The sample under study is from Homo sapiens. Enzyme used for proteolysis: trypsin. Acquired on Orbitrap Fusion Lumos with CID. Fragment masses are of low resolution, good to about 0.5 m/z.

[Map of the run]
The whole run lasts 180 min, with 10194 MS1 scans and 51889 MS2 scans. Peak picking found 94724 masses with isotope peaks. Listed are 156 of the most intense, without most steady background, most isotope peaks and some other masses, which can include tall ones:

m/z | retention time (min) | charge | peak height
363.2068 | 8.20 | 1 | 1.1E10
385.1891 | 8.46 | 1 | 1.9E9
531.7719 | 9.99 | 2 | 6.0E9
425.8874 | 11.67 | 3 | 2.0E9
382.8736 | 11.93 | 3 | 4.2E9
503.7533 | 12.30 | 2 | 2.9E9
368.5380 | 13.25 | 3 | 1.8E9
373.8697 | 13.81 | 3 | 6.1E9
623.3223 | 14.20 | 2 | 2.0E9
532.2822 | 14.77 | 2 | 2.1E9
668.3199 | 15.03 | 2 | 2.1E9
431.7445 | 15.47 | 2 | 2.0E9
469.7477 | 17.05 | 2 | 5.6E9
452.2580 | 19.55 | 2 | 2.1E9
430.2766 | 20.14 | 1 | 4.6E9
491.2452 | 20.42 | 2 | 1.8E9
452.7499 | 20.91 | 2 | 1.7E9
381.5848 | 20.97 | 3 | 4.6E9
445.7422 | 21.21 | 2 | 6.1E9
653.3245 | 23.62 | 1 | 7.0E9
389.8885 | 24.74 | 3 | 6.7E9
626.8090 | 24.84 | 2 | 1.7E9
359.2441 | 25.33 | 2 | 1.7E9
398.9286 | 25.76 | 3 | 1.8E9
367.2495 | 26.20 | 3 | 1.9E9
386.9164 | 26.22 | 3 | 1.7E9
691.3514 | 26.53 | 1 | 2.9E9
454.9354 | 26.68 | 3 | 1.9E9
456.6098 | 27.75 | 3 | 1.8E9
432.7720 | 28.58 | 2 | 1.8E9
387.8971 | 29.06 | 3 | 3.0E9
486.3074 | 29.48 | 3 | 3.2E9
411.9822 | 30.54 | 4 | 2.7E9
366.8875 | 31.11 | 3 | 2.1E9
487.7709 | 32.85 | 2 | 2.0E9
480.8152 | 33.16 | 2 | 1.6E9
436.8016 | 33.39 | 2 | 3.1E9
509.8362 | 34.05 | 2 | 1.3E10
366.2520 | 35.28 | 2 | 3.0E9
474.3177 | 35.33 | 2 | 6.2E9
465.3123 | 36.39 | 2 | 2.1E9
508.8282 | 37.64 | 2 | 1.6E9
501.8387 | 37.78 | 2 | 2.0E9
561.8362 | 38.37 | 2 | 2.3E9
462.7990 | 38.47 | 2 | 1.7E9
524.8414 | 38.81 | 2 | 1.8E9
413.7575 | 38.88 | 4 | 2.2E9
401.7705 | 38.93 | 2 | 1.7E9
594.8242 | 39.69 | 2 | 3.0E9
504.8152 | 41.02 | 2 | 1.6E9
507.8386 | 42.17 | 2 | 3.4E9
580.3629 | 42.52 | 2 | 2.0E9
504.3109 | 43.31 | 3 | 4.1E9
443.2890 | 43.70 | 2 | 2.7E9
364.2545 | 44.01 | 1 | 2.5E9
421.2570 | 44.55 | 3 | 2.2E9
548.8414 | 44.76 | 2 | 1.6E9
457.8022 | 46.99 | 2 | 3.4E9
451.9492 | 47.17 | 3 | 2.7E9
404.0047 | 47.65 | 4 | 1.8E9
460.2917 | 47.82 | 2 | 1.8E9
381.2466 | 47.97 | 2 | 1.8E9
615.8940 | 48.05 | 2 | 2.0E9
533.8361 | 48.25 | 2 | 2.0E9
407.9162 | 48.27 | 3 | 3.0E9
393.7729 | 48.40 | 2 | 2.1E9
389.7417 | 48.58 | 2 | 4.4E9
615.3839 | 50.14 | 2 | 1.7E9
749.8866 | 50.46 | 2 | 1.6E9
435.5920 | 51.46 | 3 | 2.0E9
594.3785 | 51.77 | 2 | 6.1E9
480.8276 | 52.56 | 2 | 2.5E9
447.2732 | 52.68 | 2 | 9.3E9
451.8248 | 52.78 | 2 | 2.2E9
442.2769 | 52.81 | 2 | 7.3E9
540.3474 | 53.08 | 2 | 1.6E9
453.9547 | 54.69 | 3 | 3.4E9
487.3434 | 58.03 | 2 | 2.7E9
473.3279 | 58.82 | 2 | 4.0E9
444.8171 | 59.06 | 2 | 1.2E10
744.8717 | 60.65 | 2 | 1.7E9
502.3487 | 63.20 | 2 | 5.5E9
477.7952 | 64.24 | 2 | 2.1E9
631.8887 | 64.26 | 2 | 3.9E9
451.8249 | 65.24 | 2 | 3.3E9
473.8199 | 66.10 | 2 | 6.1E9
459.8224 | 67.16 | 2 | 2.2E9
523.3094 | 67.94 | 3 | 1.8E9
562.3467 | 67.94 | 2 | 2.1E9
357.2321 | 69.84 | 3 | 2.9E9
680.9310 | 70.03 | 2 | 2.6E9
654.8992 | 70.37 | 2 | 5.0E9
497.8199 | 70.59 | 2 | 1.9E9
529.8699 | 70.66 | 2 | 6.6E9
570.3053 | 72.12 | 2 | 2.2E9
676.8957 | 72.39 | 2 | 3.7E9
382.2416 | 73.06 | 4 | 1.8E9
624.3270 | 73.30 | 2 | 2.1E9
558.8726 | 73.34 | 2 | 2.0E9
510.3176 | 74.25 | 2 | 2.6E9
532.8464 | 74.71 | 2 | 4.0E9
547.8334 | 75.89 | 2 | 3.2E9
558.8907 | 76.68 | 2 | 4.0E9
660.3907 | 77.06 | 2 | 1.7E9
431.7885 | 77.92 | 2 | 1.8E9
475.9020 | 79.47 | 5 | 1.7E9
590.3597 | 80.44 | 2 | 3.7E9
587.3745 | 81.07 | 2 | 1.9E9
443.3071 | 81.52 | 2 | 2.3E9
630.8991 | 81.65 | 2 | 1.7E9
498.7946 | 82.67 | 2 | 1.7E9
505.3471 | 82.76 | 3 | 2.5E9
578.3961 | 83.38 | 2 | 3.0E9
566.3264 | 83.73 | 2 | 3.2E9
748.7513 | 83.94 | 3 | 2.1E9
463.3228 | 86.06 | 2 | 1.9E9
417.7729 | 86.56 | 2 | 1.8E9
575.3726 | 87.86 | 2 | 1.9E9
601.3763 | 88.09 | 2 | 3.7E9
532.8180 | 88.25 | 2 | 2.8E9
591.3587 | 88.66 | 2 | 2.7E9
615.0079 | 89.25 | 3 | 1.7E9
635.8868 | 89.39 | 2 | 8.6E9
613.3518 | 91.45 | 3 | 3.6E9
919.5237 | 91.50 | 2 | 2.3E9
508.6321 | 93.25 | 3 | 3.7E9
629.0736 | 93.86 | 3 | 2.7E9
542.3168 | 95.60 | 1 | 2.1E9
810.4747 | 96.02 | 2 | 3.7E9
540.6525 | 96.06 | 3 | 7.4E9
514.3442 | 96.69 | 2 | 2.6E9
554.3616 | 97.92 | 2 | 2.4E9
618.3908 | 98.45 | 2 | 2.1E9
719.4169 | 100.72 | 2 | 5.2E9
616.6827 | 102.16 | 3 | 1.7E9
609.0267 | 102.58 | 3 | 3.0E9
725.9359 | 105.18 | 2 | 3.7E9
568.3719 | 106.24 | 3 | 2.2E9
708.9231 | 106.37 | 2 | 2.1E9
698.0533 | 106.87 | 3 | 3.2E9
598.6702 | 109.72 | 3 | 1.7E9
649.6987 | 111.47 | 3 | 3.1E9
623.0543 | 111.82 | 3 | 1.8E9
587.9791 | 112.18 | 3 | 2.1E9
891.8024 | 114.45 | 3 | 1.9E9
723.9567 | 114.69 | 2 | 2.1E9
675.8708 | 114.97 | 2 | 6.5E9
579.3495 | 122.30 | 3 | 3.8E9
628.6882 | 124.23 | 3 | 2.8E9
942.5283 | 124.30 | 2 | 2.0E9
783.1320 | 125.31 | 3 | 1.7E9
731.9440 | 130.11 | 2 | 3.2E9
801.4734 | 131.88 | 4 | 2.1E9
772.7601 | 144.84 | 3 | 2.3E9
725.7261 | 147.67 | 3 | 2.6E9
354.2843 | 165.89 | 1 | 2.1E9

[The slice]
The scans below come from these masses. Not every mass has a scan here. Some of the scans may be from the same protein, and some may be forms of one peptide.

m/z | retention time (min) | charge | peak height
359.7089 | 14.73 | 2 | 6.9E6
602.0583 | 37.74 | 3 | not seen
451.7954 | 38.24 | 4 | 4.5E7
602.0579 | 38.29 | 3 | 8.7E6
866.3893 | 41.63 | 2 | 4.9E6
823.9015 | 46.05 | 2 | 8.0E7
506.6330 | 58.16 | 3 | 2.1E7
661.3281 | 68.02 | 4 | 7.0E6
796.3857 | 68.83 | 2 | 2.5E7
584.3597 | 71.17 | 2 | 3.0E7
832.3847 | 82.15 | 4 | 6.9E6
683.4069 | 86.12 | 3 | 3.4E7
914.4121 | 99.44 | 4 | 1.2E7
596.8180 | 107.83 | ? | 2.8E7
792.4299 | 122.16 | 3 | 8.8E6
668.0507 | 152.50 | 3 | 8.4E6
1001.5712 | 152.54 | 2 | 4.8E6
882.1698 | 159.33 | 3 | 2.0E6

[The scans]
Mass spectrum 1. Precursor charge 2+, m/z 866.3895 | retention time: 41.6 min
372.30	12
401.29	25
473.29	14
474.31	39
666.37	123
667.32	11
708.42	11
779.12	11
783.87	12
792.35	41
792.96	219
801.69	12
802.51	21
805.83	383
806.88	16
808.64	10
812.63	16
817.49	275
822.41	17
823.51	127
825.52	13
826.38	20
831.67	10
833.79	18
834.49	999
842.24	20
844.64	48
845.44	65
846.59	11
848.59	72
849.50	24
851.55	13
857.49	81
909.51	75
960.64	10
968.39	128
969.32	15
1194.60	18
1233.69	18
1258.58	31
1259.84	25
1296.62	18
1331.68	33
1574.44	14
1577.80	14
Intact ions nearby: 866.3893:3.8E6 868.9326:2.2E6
Peak assignments: y8 909.51, y11 1258.58, b2 474.31, b4 708.42, b5 823.51, b10 1296.62, y7-H2O 834.49, parent-H2O^2+ 857.49
Peptide call: (+229.16)-EDAYDGVTSENM(+15.99)R
ID confidence: 0.90
Protein: Transmembrane protein 106B (TMEM106B, Q9NUM4)

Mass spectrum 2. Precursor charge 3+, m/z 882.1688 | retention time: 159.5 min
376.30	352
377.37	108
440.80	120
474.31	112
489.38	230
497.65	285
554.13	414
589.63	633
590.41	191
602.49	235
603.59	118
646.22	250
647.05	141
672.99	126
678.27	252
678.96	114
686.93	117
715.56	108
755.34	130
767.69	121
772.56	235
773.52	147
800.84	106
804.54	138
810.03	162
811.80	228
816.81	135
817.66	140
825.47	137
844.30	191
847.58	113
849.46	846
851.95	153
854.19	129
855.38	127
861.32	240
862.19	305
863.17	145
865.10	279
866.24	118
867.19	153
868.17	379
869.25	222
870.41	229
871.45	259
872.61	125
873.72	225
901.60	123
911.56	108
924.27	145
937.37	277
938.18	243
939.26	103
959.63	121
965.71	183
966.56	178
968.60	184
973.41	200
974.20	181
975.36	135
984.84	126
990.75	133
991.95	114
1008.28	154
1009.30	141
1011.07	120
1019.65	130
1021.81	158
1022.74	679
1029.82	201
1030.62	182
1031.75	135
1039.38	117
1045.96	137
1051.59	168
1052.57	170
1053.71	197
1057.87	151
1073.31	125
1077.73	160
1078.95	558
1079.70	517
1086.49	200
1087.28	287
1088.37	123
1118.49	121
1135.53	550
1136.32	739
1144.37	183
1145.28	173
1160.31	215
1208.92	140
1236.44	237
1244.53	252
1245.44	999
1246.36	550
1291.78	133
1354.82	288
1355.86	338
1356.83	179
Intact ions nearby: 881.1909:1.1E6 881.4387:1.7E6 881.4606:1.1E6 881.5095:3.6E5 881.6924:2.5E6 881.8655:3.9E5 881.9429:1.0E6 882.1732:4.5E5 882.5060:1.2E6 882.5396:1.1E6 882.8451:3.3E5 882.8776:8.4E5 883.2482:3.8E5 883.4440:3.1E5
Peak assignments: no assignments
Peptide call: unassigned

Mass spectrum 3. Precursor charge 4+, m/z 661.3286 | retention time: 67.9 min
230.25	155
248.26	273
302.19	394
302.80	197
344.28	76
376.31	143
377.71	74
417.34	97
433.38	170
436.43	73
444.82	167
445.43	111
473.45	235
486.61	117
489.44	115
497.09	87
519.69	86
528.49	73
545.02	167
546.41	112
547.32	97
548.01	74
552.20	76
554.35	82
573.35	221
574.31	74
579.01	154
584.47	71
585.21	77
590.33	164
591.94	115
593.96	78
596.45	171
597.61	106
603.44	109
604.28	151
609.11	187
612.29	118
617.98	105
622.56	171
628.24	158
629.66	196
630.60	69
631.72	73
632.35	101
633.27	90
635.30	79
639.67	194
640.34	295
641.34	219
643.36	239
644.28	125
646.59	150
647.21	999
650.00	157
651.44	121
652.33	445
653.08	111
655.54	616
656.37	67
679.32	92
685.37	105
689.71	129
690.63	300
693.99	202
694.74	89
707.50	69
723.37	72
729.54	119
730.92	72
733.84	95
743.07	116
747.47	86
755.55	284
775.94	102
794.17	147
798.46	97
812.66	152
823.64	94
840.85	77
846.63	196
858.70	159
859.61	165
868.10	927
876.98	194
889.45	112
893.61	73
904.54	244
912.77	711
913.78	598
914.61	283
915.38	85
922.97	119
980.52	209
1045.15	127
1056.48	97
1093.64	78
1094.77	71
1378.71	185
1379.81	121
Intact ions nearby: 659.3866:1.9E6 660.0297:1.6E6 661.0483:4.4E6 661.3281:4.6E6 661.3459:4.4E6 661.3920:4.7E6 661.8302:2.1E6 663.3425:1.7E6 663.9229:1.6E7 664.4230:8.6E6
Peak assignments: y3 417.34, y4 554.35, y6 798.46, y8 1056.48, y15^3+ 690.63, b3 573.35, b8^2+ 693.99, b9^2+ 729.54, b10^2+ 794.17, b11^2+ 858.70, b12^2+ 922.97, b13^2+ 980.52, b14^2+ 1045.15, y9-H2O^2+ 584.47, b3 iso1 574.31
Peptide call: (+229.16)-DLDAQEK(+229.16)QAEEEDEHLER
ID confidence: 0.99
Protein: EH domain-binding protein 1 (EHBP1, Q8NDI1)

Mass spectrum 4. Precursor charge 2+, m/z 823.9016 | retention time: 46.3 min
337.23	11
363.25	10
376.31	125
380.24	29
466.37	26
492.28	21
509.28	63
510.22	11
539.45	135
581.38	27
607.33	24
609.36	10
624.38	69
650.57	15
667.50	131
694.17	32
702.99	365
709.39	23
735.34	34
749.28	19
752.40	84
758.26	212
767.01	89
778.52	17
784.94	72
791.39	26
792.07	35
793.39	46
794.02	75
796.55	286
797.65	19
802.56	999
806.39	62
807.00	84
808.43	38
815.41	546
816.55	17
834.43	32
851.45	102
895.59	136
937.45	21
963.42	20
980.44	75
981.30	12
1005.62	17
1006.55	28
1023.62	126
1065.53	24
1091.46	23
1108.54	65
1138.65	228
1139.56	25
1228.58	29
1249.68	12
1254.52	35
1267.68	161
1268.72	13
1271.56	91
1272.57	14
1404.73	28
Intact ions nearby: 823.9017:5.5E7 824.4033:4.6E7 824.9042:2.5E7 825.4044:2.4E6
Peak assignments: no assignments
Peptide call: no reliable match

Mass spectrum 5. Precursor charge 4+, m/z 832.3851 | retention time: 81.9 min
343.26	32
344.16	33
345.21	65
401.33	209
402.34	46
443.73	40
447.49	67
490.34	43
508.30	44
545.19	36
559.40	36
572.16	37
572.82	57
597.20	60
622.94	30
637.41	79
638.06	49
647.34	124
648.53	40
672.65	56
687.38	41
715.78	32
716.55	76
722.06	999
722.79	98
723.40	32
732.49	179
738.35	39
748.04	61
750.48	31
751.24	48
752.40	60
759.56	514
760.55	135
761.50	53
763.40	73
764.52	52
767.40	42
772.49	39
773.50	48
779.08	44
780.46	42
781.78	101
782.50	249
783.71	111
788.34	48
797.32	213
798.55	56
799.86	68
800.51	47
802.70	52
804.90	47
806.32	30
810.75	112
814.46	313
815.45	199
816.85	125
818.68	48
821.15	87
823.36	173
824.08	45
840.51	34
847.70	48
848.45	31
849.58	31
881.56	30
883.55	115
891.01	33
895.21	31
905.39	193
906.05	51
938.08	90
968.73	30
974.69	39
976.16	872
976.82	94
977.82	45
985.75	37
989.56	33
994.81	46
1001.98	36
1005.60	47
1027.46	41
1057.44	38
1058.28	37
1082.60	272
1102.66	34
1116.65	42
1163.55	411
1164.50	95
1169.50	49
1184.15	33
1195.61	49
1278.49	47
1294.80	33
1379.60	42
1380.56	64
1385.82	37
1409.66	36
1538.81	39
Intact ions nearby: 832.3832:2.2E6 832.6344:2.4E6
Peak assignments: y3 401.33, y9 1163.55, y10 1278.49, y14^2+ 905.39, y16^2+ 1027.46, y19^3+ 814.46, b1 345.21, b3 773.50, b9^2+ 759.56, b10^2+ 816.85, b14^2+ 1082.60, b16^2+ 1195.61, b18^3+ 883.55, b19^3+ 938.08, b20^3+ 976.16, y3 iso1 402.34, y9 iso1 1164.50
Peptide call: (+229.16)-DK(+229.16)ALEEEEDDRPYDPEEEYDPER
ID confidence: 0.99
Protein: Death-inducer obliterator 1 (DIDO1, Q9BTC0)

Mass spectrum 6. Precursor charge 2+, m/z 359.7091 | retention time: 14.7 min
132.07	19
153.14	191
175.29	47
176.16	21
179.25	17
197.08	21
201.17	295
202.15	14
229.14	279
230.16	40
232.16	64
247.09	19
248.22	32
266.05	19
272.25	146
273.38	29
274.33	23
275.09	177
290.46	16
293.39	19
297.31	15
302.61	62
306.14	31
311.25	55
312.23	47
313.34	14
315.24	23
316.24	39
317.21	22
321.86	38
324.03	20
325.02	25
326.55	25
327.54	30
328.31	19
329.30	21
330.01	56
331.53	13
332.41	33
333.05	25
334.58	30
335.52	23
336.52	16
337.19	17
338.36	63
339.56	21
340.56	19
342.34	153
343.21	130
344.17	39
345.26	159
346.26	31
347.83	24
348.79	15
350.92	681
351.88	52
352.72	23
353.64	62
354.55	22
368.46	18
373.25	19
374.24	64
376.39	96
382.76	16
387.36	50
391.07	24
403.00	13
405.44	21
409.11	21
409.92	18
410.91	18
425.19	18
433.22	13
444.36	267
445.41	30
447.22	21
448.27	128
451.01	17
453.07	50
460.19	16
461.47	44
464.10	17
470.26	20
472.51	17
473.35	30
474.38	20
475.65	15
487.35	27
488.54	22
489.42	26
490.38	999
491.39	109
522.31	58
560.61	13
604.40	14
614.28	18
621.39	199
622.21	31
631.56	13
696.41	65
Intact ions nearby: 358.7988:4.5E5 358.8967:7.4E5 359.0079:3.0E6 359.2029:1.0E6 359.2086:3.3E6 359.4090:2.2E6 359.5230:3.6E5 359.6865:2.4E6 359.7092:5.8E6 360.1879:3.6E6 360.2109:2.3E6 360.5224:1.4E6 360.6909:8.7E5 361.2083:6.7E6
Peak assignments: no assignments
Peptide call: unknown

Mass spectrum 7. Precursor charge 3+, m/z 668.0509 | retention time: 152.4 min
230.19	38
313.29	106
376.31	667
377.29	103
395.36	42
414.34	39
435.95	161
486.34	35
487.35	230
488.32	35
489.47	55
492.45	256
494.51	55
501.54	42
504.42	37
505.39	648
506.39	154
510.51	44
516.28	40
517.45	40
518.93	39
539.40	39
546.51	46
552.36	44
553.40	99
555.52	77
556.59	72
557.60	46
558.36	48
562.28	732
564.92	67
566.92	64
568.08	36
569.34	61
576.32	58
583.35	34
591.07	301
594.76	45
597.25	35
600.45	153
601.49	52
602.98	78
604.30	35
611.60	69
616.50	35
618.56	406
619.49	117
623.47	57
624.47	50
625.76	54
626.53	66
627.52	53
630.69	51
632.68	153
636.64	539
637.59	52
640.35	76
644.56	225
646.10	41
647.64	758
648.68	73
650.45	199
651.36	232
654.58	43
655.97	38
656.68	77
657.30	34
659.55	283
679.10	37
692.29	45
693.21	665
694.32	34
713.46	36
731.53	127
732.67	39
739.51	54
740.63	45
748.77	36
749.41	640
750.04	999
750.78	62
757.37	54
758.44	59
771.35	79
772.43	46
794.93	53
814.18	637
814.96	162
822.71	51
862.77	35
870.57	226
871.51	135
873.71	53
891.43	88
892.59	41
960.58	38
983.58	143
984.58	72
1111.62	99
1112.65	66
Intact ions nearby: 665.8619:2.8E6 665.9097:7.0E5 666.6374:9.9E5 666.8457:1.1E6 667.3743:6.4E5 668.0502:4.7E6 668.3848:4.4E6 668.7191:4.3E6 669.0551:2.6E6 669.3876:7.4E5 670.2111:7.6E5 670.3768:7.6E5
Peak assignments: y1 376.31, y2 505.39, y3 618.56, y4 731.53, y5 891.43, y7^2+ 566.92, y8^2+ 616.50, b6 870.57, b6^2+ 435.95, b7 983.58, b7^2+ 492.45, b8 1111.62, b9^2+ 636.64, b10^2+ 693.21, b11^2+ 749.41, b12^2+ 814.18, y2-H2O 487.35, y3-H2O 600.45, y1 iso1 377.29, y2 iso1 506.39, y3 iso1 619.49, y4 iso1 732.67, b6 iso1 871.51, y5 iso1 892.59, b7 iso1 984.58, b8 iso1 1112.65
Peptide call: (+229.16)-NQLDAVLQC(+57.02)LLEK(+229.16)
ID confidence: 0.99
Protein: Protein lin-37 homolog (LIN37, Q96GY3)

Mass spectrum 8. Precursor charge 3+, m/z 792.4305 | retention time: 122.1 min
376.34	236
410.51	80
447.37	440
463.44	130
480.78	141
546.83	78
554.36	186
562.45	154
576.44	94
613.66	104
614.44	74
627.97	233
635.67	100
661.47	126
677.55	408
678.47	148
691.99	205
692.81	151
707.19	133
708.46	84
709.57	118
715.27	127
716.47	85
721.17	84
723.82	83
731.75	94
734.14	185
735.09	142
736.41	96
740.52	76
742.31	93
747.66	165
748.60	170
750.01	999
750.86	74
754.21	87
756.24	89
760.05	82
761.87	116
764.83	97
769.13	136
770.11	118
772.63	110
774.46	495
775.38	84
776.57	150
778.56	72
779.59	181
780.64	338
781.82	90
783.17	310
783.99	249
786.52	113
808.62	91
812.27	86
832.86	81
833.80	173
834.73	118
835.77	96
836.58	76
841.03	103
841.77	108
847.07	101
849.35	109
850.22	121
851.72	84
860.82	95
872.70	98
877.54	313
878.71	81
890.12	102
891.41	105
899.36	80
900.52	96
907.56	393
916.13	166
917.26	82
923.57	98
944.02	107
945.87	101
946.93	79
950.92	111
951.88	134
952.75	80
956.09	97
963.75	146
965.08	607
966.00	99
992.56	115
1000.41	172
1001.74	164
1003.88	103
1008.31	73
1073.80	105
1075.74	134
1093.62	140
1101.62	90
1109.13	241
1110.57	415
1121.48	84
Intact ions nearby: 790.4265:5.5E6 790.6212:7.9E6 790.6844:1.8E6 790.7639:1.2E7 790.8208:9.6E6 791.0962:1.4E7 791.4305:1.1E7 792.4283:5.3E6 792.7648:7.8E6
Peak assignments: y1 376.34, y2 447.37, y3 562.45, y4 677.55, y6 877.54, y7 992.56, y10^2+ 708.46, y13^2+ 1008.31, b6^2+ 627.97, b8^2+ 750.01, b10^2+ 850.22, b11^2+ 907.56, b12^2+ 965.08, y4 iso1 678.47, y6 iso1 878.71
Peptide call: (+229.16)-MK(+229.16)ELFFEDSIDDAK(+229.16)
ID confidence: 0.99
Protein: CCR4-NOT transcription complex subunit 8 (CNOT8, Q9UFF9)

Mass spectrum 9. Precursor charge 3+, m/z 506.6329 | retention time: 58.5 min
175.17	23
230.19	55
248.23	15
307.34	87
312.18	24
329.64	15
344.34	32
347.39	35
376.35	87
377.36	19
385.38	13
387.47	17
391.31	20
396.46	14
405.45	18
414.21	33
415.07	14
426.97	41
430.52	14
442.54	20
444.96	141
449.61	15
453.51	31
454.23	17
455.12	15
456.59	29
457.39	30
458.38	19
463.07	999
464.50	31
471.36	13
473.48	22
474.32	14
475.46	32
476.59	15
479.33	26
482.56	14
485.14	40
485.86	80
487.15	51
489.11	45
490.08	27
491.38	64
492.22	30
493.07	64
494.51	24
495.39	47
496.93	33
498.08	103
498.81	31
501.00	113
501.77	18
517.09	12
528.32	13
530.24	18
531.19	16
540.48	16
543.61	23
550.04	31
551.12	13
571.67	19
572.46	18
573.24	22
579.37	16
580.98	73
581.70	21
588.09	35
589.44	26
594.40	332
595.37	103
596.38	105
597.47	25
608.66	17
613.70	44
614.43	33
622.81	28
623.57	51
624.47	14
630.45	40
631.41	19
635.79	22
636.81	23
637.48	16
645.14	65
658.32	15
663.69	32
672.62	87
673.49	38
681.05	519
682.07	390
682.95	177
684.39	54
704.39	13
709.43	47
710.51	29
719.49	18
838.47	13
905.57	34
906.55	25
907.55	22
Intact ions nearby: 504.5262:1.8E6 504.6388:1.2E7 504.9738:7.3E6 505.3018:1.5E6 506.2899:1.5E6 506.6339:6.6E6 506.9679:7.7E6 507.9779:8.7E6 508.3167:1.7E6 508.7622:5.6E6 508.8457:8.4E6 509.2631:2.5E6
Peak assignments: y1 376.35, y3 594.40, y4 709.43, y6 905.57, y8^2+ 588.09, b1 344.34, b2 457.39, b3^2+ 307.34, b6^2+ 463.07, b3-NH3 596.38, parent-H2O^3+ 501.00, y1 iso1 377.36, y3 iso1 595.37, b3-NH3 iso1 597.47
Peptide call: (+229.16)-NIRPVDMSK(+229.16)
ID confidence: 0.99
Protein: EH domain-binding protein 1 (EHBP1, Q8NDI1)

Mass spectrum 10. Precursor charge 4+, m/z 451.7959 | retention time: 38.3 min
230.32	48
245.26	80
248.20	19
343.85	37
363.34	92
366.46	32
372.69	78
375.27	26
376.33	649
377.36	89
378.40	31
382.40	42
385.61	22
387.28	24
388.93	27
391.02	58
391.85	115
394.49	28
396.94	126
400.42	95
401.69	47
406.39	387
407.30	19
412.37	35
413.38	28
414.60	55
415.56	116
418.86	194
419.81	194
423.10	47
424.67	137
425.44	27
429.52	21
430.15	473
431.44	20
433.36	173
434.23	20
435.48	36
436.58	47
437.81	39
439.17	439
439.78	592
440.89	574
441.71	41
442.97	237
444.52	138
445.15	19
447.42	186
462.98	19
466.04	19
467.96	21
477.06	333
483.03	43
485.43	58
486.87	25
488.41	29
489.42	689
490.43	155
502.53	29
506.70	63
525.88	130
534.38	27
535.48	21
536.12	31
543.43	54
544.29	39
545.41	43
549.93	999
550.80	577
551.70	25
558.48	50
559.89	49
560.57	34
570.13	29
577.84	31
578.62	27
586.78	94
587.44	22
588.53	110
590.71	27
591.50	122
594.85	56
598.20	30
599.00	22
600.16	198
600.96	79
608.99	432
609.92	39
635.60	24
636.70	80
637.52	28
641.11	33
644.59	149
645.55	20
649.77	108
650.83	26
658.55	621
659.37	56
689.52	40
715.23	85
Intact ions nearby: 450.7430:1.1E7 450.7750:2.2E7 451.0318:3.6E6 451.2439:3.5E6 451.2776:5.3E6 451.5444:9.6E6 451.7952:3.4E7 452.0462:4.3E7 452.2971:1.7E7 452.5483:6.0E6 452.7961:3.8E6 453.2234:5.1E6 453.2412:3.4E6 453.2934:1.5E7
Peak assignments: y1 376.33, y2 489.42, y2^2+ 245.26, y3 588.53, y4 689.52, b1 587.44, b7^2+ 608.99, b7^3+ 406.39, b8^2+ 658.55, b9^2+ 715.23, b9^3+ 477.06, parent-H2O^4+ 447.42, y1 iso1 377.36, y2 iso1 490.43
Peptide call: (+229.16)-K(+229.16)TRPSSTVIK(+229.16)
ID confidence: 0.90
Protein: Heterochromatin protein 1-binding protein 3 (HP1BP3, Q5SSJ5)

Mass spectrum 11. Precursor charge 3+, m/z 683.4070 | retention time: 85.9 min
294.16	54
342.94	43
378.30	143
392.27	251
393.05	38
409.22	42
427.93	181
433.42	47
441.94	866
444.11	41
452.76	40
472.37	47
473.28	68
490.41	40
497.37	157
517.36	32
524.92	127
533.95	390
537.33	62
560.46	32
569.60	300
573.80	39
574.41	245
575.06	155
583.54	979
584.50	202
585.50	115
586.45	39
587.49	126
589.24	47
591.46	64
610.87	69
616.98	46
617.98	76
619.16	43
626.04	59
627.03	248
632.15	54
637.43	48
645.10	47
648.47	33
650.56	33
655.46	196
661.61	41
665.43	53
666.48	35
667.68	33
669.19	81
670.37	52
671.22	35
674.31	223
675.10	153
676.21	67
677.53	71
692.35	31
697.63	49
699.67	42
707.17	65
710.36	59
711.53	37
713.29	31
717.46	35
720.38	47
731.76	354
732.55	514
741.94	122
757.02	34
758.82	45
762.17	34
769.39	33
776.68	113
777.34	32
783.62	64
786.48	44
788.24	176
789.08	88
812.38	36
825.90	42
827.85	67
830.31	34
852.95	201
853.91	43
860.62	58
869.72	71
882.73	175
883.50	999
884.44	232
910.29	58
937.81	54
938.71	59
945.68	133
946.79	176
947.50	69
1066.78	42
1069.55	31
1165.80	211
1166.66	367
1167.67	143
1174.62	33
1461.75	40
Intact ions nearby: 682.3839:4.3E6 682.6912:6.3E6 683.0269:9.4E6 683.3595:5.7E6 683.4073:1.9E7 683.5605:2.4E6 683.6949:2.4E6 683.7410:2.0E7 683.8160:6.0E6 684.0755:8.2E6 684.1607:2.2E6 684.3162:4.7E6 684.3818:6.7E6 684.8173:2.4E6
Peak assignments: y5 497.37, y7 655.46, y8 786.48, y9 883.50, y11 1069.55, y12 1166.66, y15^2+ 731.76, b1 587.49, b3 783.62, b3^2+ 392.27, b4 882.73, b4^2+ 441.94, b6 1066.78, b6^2+ 533.95, b7 1165.80, b7^2+ 583.54, b8^2+ 632.15, b9^2+ 697.63, b10^2+ 732.55, b11^2+ 776.68, b13^2+ 860.62, b15^2+ 937.81, y7-H2O 637.43, y12-H2O^2+ 575.06, y9 iso1 884.44, y12 iso1 1167.67
Peptide call: (+229.16)-K(+229.16)PVVPSVPMASPAPGR
ID confidence: 0.99
Protein: Death-inducer obliterator 1 (DIDO1, Q9BTC0)

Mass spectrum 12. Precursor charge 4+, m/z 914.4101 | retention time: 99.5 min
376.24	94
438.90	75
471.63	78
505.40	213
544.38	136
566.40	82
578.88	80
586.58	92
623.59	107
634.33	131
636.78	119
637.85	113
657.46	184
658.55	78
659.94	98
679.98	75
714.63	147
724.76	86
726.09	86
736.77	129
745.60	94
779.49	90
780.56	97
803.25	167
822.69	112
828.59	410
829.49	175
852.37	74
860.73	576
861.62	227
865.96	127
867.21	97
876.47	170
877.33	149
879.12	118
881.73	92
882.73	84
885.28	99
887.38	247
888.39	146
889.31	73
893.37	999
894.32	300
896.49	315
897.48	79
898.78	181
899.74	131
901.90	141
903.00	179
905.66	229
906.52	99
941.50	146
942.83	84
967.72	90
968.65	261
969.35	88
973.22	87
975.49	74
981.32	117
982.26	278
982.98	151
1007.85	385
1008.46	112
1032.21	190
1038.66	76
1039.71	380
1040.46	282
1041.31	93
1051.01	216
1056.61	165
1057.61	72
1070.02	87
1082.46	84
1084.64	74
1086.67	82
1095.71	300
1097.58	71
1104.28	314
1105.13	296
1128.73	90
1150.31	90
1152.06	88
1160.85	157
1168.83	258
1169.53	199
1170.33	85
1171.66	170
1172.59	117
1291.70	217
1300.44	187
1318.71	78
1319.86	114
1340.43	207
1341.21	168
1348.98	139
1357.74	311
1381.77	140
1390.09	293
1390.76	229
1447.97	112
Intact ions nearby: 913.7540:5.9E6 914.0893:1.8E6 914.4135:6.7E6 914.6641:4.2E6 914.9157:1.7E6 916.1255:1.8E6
Peak assignments: y1 376.24, y2 505.40, y3 634.33, y5 876.47, y5^2+ 438.90, y6 975.49, y15^2+ 1039.71, y16^2+ 1104.28, y20^2+ 1357.74, b3 544.38, b4 657.46, b6 828.59, b7 941.50, b8 1056.61, b9 1171.66, b10 1318.71, b22^2+ 1390.09, y16-H2O^2+ 1095.71, b8-H2O 1038.66, b4 iso1 658.55, b6 iso1 829.49, b8 iso1 1057.61, b9 iso1 1172.59
Peptide call: (+229.16)-QADIGNLDDFEEDNEDDDEN(+0.98)RVNQEEK(+229.16)
ID confidence: 0.80
Competing matches: (+229.16)-QADIGNLDDFEEDN(+0.98)EDDDENRVNQEEK(+229.16) (prob. 0.10)
The site of the modification is ambiguous.
Protein: EH domain-binding protein 1 (EHBP1, Q8NDI1)

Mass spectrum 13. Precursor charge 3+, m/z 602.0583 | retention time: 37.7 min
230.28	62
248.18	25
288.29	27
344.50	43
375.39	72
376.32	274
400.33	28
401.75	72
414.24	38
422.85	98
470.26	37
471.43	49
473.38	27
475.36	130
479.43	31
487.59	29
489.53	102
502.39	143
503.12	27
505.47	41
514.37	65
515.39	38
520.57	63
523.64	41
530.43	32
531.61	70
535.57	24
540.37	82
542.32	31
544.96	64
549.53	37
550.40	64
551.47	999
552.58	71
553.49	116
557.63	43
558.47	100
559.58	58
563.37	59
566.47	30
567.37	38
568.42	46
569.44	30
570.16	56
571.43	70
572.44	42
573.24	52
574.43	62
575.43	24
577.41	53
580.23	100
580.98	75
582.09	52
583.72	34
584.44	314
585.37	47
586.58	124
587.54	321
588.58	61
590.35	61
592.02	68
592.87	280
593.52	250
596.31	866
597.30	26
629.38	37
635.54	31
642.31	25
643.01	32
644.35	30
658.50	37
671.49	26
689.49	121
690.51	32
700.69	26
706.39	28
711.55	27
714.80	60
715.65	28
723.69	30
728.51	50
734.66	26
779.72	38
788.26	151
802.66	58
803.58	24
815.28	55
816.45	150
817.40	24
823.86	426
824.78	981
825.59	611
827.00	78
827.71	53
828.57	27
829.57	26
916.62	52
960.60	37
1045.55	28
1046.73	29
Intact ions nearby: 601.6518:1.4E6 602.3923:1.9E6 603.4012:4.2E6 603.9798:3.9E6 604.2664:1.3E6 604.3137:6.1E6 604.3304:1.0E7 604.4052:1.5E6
Same neutral mass as scan 10, in a different charge state. Recurring here: scan 10's b1, y1, y2 and y4.
Peak assignments: y1 376.32, y2 489.53, y4 689.49, y7 960.60, b1 587.54, b3^2+ 422.85, b6^2+ 558.47, a3 816.45, parent-H2O^3+ 596.31, y4 iso1 690.51
Peptide call: (+229.16)-K(+229.16)TRPSSTVIK(+229.16)
ID confidence: 0.99
Protein: Heterochromatin protein 1-binding protein 3 (HP1BP3, Q5SSJ5)

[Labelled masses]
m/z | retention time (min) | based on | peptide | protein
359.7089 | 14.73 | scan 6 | unknown | -
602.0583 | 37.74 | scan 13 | (+229.16)-K(+229.16)TRPSSTVIK(+229.16) | HP1BP3
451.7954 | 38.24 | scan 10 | (+229.16)-K(+229.16)TRPSSTVIK(+229.16) | HP1BP3
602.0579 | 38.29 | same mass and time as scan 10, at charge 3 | (+229.16)-K(+229.16)TRPSSTVIK(+229.16) | HP1BP3
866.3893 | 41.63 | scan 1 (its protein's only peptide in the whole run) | (+229.16)-EDAYDGVTSENM(+15.99)R | TMEM106B (rests on one peptide)
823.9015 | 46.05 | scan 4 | unknown | -
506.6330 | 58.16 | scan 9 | (+229.16)-NIRPVDMSK(+229.16) | EHBP1
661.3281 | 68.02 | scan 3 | (+229.16)-DLDAQEK(+229.16)QAEEEDEHLER | EHBP1
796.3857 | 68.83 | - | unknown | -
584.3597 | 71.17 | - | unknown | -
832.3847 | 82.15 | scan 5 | (+229.16)-DK(+229.16)ALEEEEDDRPYDPEEEYDPER | DIDO1
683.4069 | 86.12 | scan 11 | (+229.16)-K(+229.16)PVVPSVPMASPAPGR | DIDO1
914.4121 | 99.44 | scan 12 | (+229.16)-QADIGNLDDFEEDNEDDDEN(+0.98)RVNQEEK(+229.16) (site uncertain) | EHBP1
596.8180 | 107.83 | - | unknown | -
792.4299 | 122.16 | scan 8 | (+229.16)-MK(+229.16)ELFFEDSIDDAK(+229.16) | CNOT8
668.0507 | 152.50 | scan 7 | (+229.16)-NQLDAVLQC(+57.02)LLEK(+229.16) | LIN37
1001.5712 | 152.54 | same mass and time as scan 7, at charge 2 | (+229.16)-NQLDAVLQC(+57.02)LLEK(+229.16) | LIN37
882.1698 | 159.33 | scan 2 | unknown | -

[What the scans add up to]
- Scans 3, 9 and 12: 3 peptides of EH domain-binding protein 1 (EHBP1, Q8NDI1). These scans cover residues 180-206, 344-352 and 1195-1212 of its 1231 residues.
- Scans 5 and 11: 2 peptides of Death-inducer obliterator 1 (DIDO1, Q9BTC0). These scans cover residues 640-655 and 1373-1395 of its 2240 residues.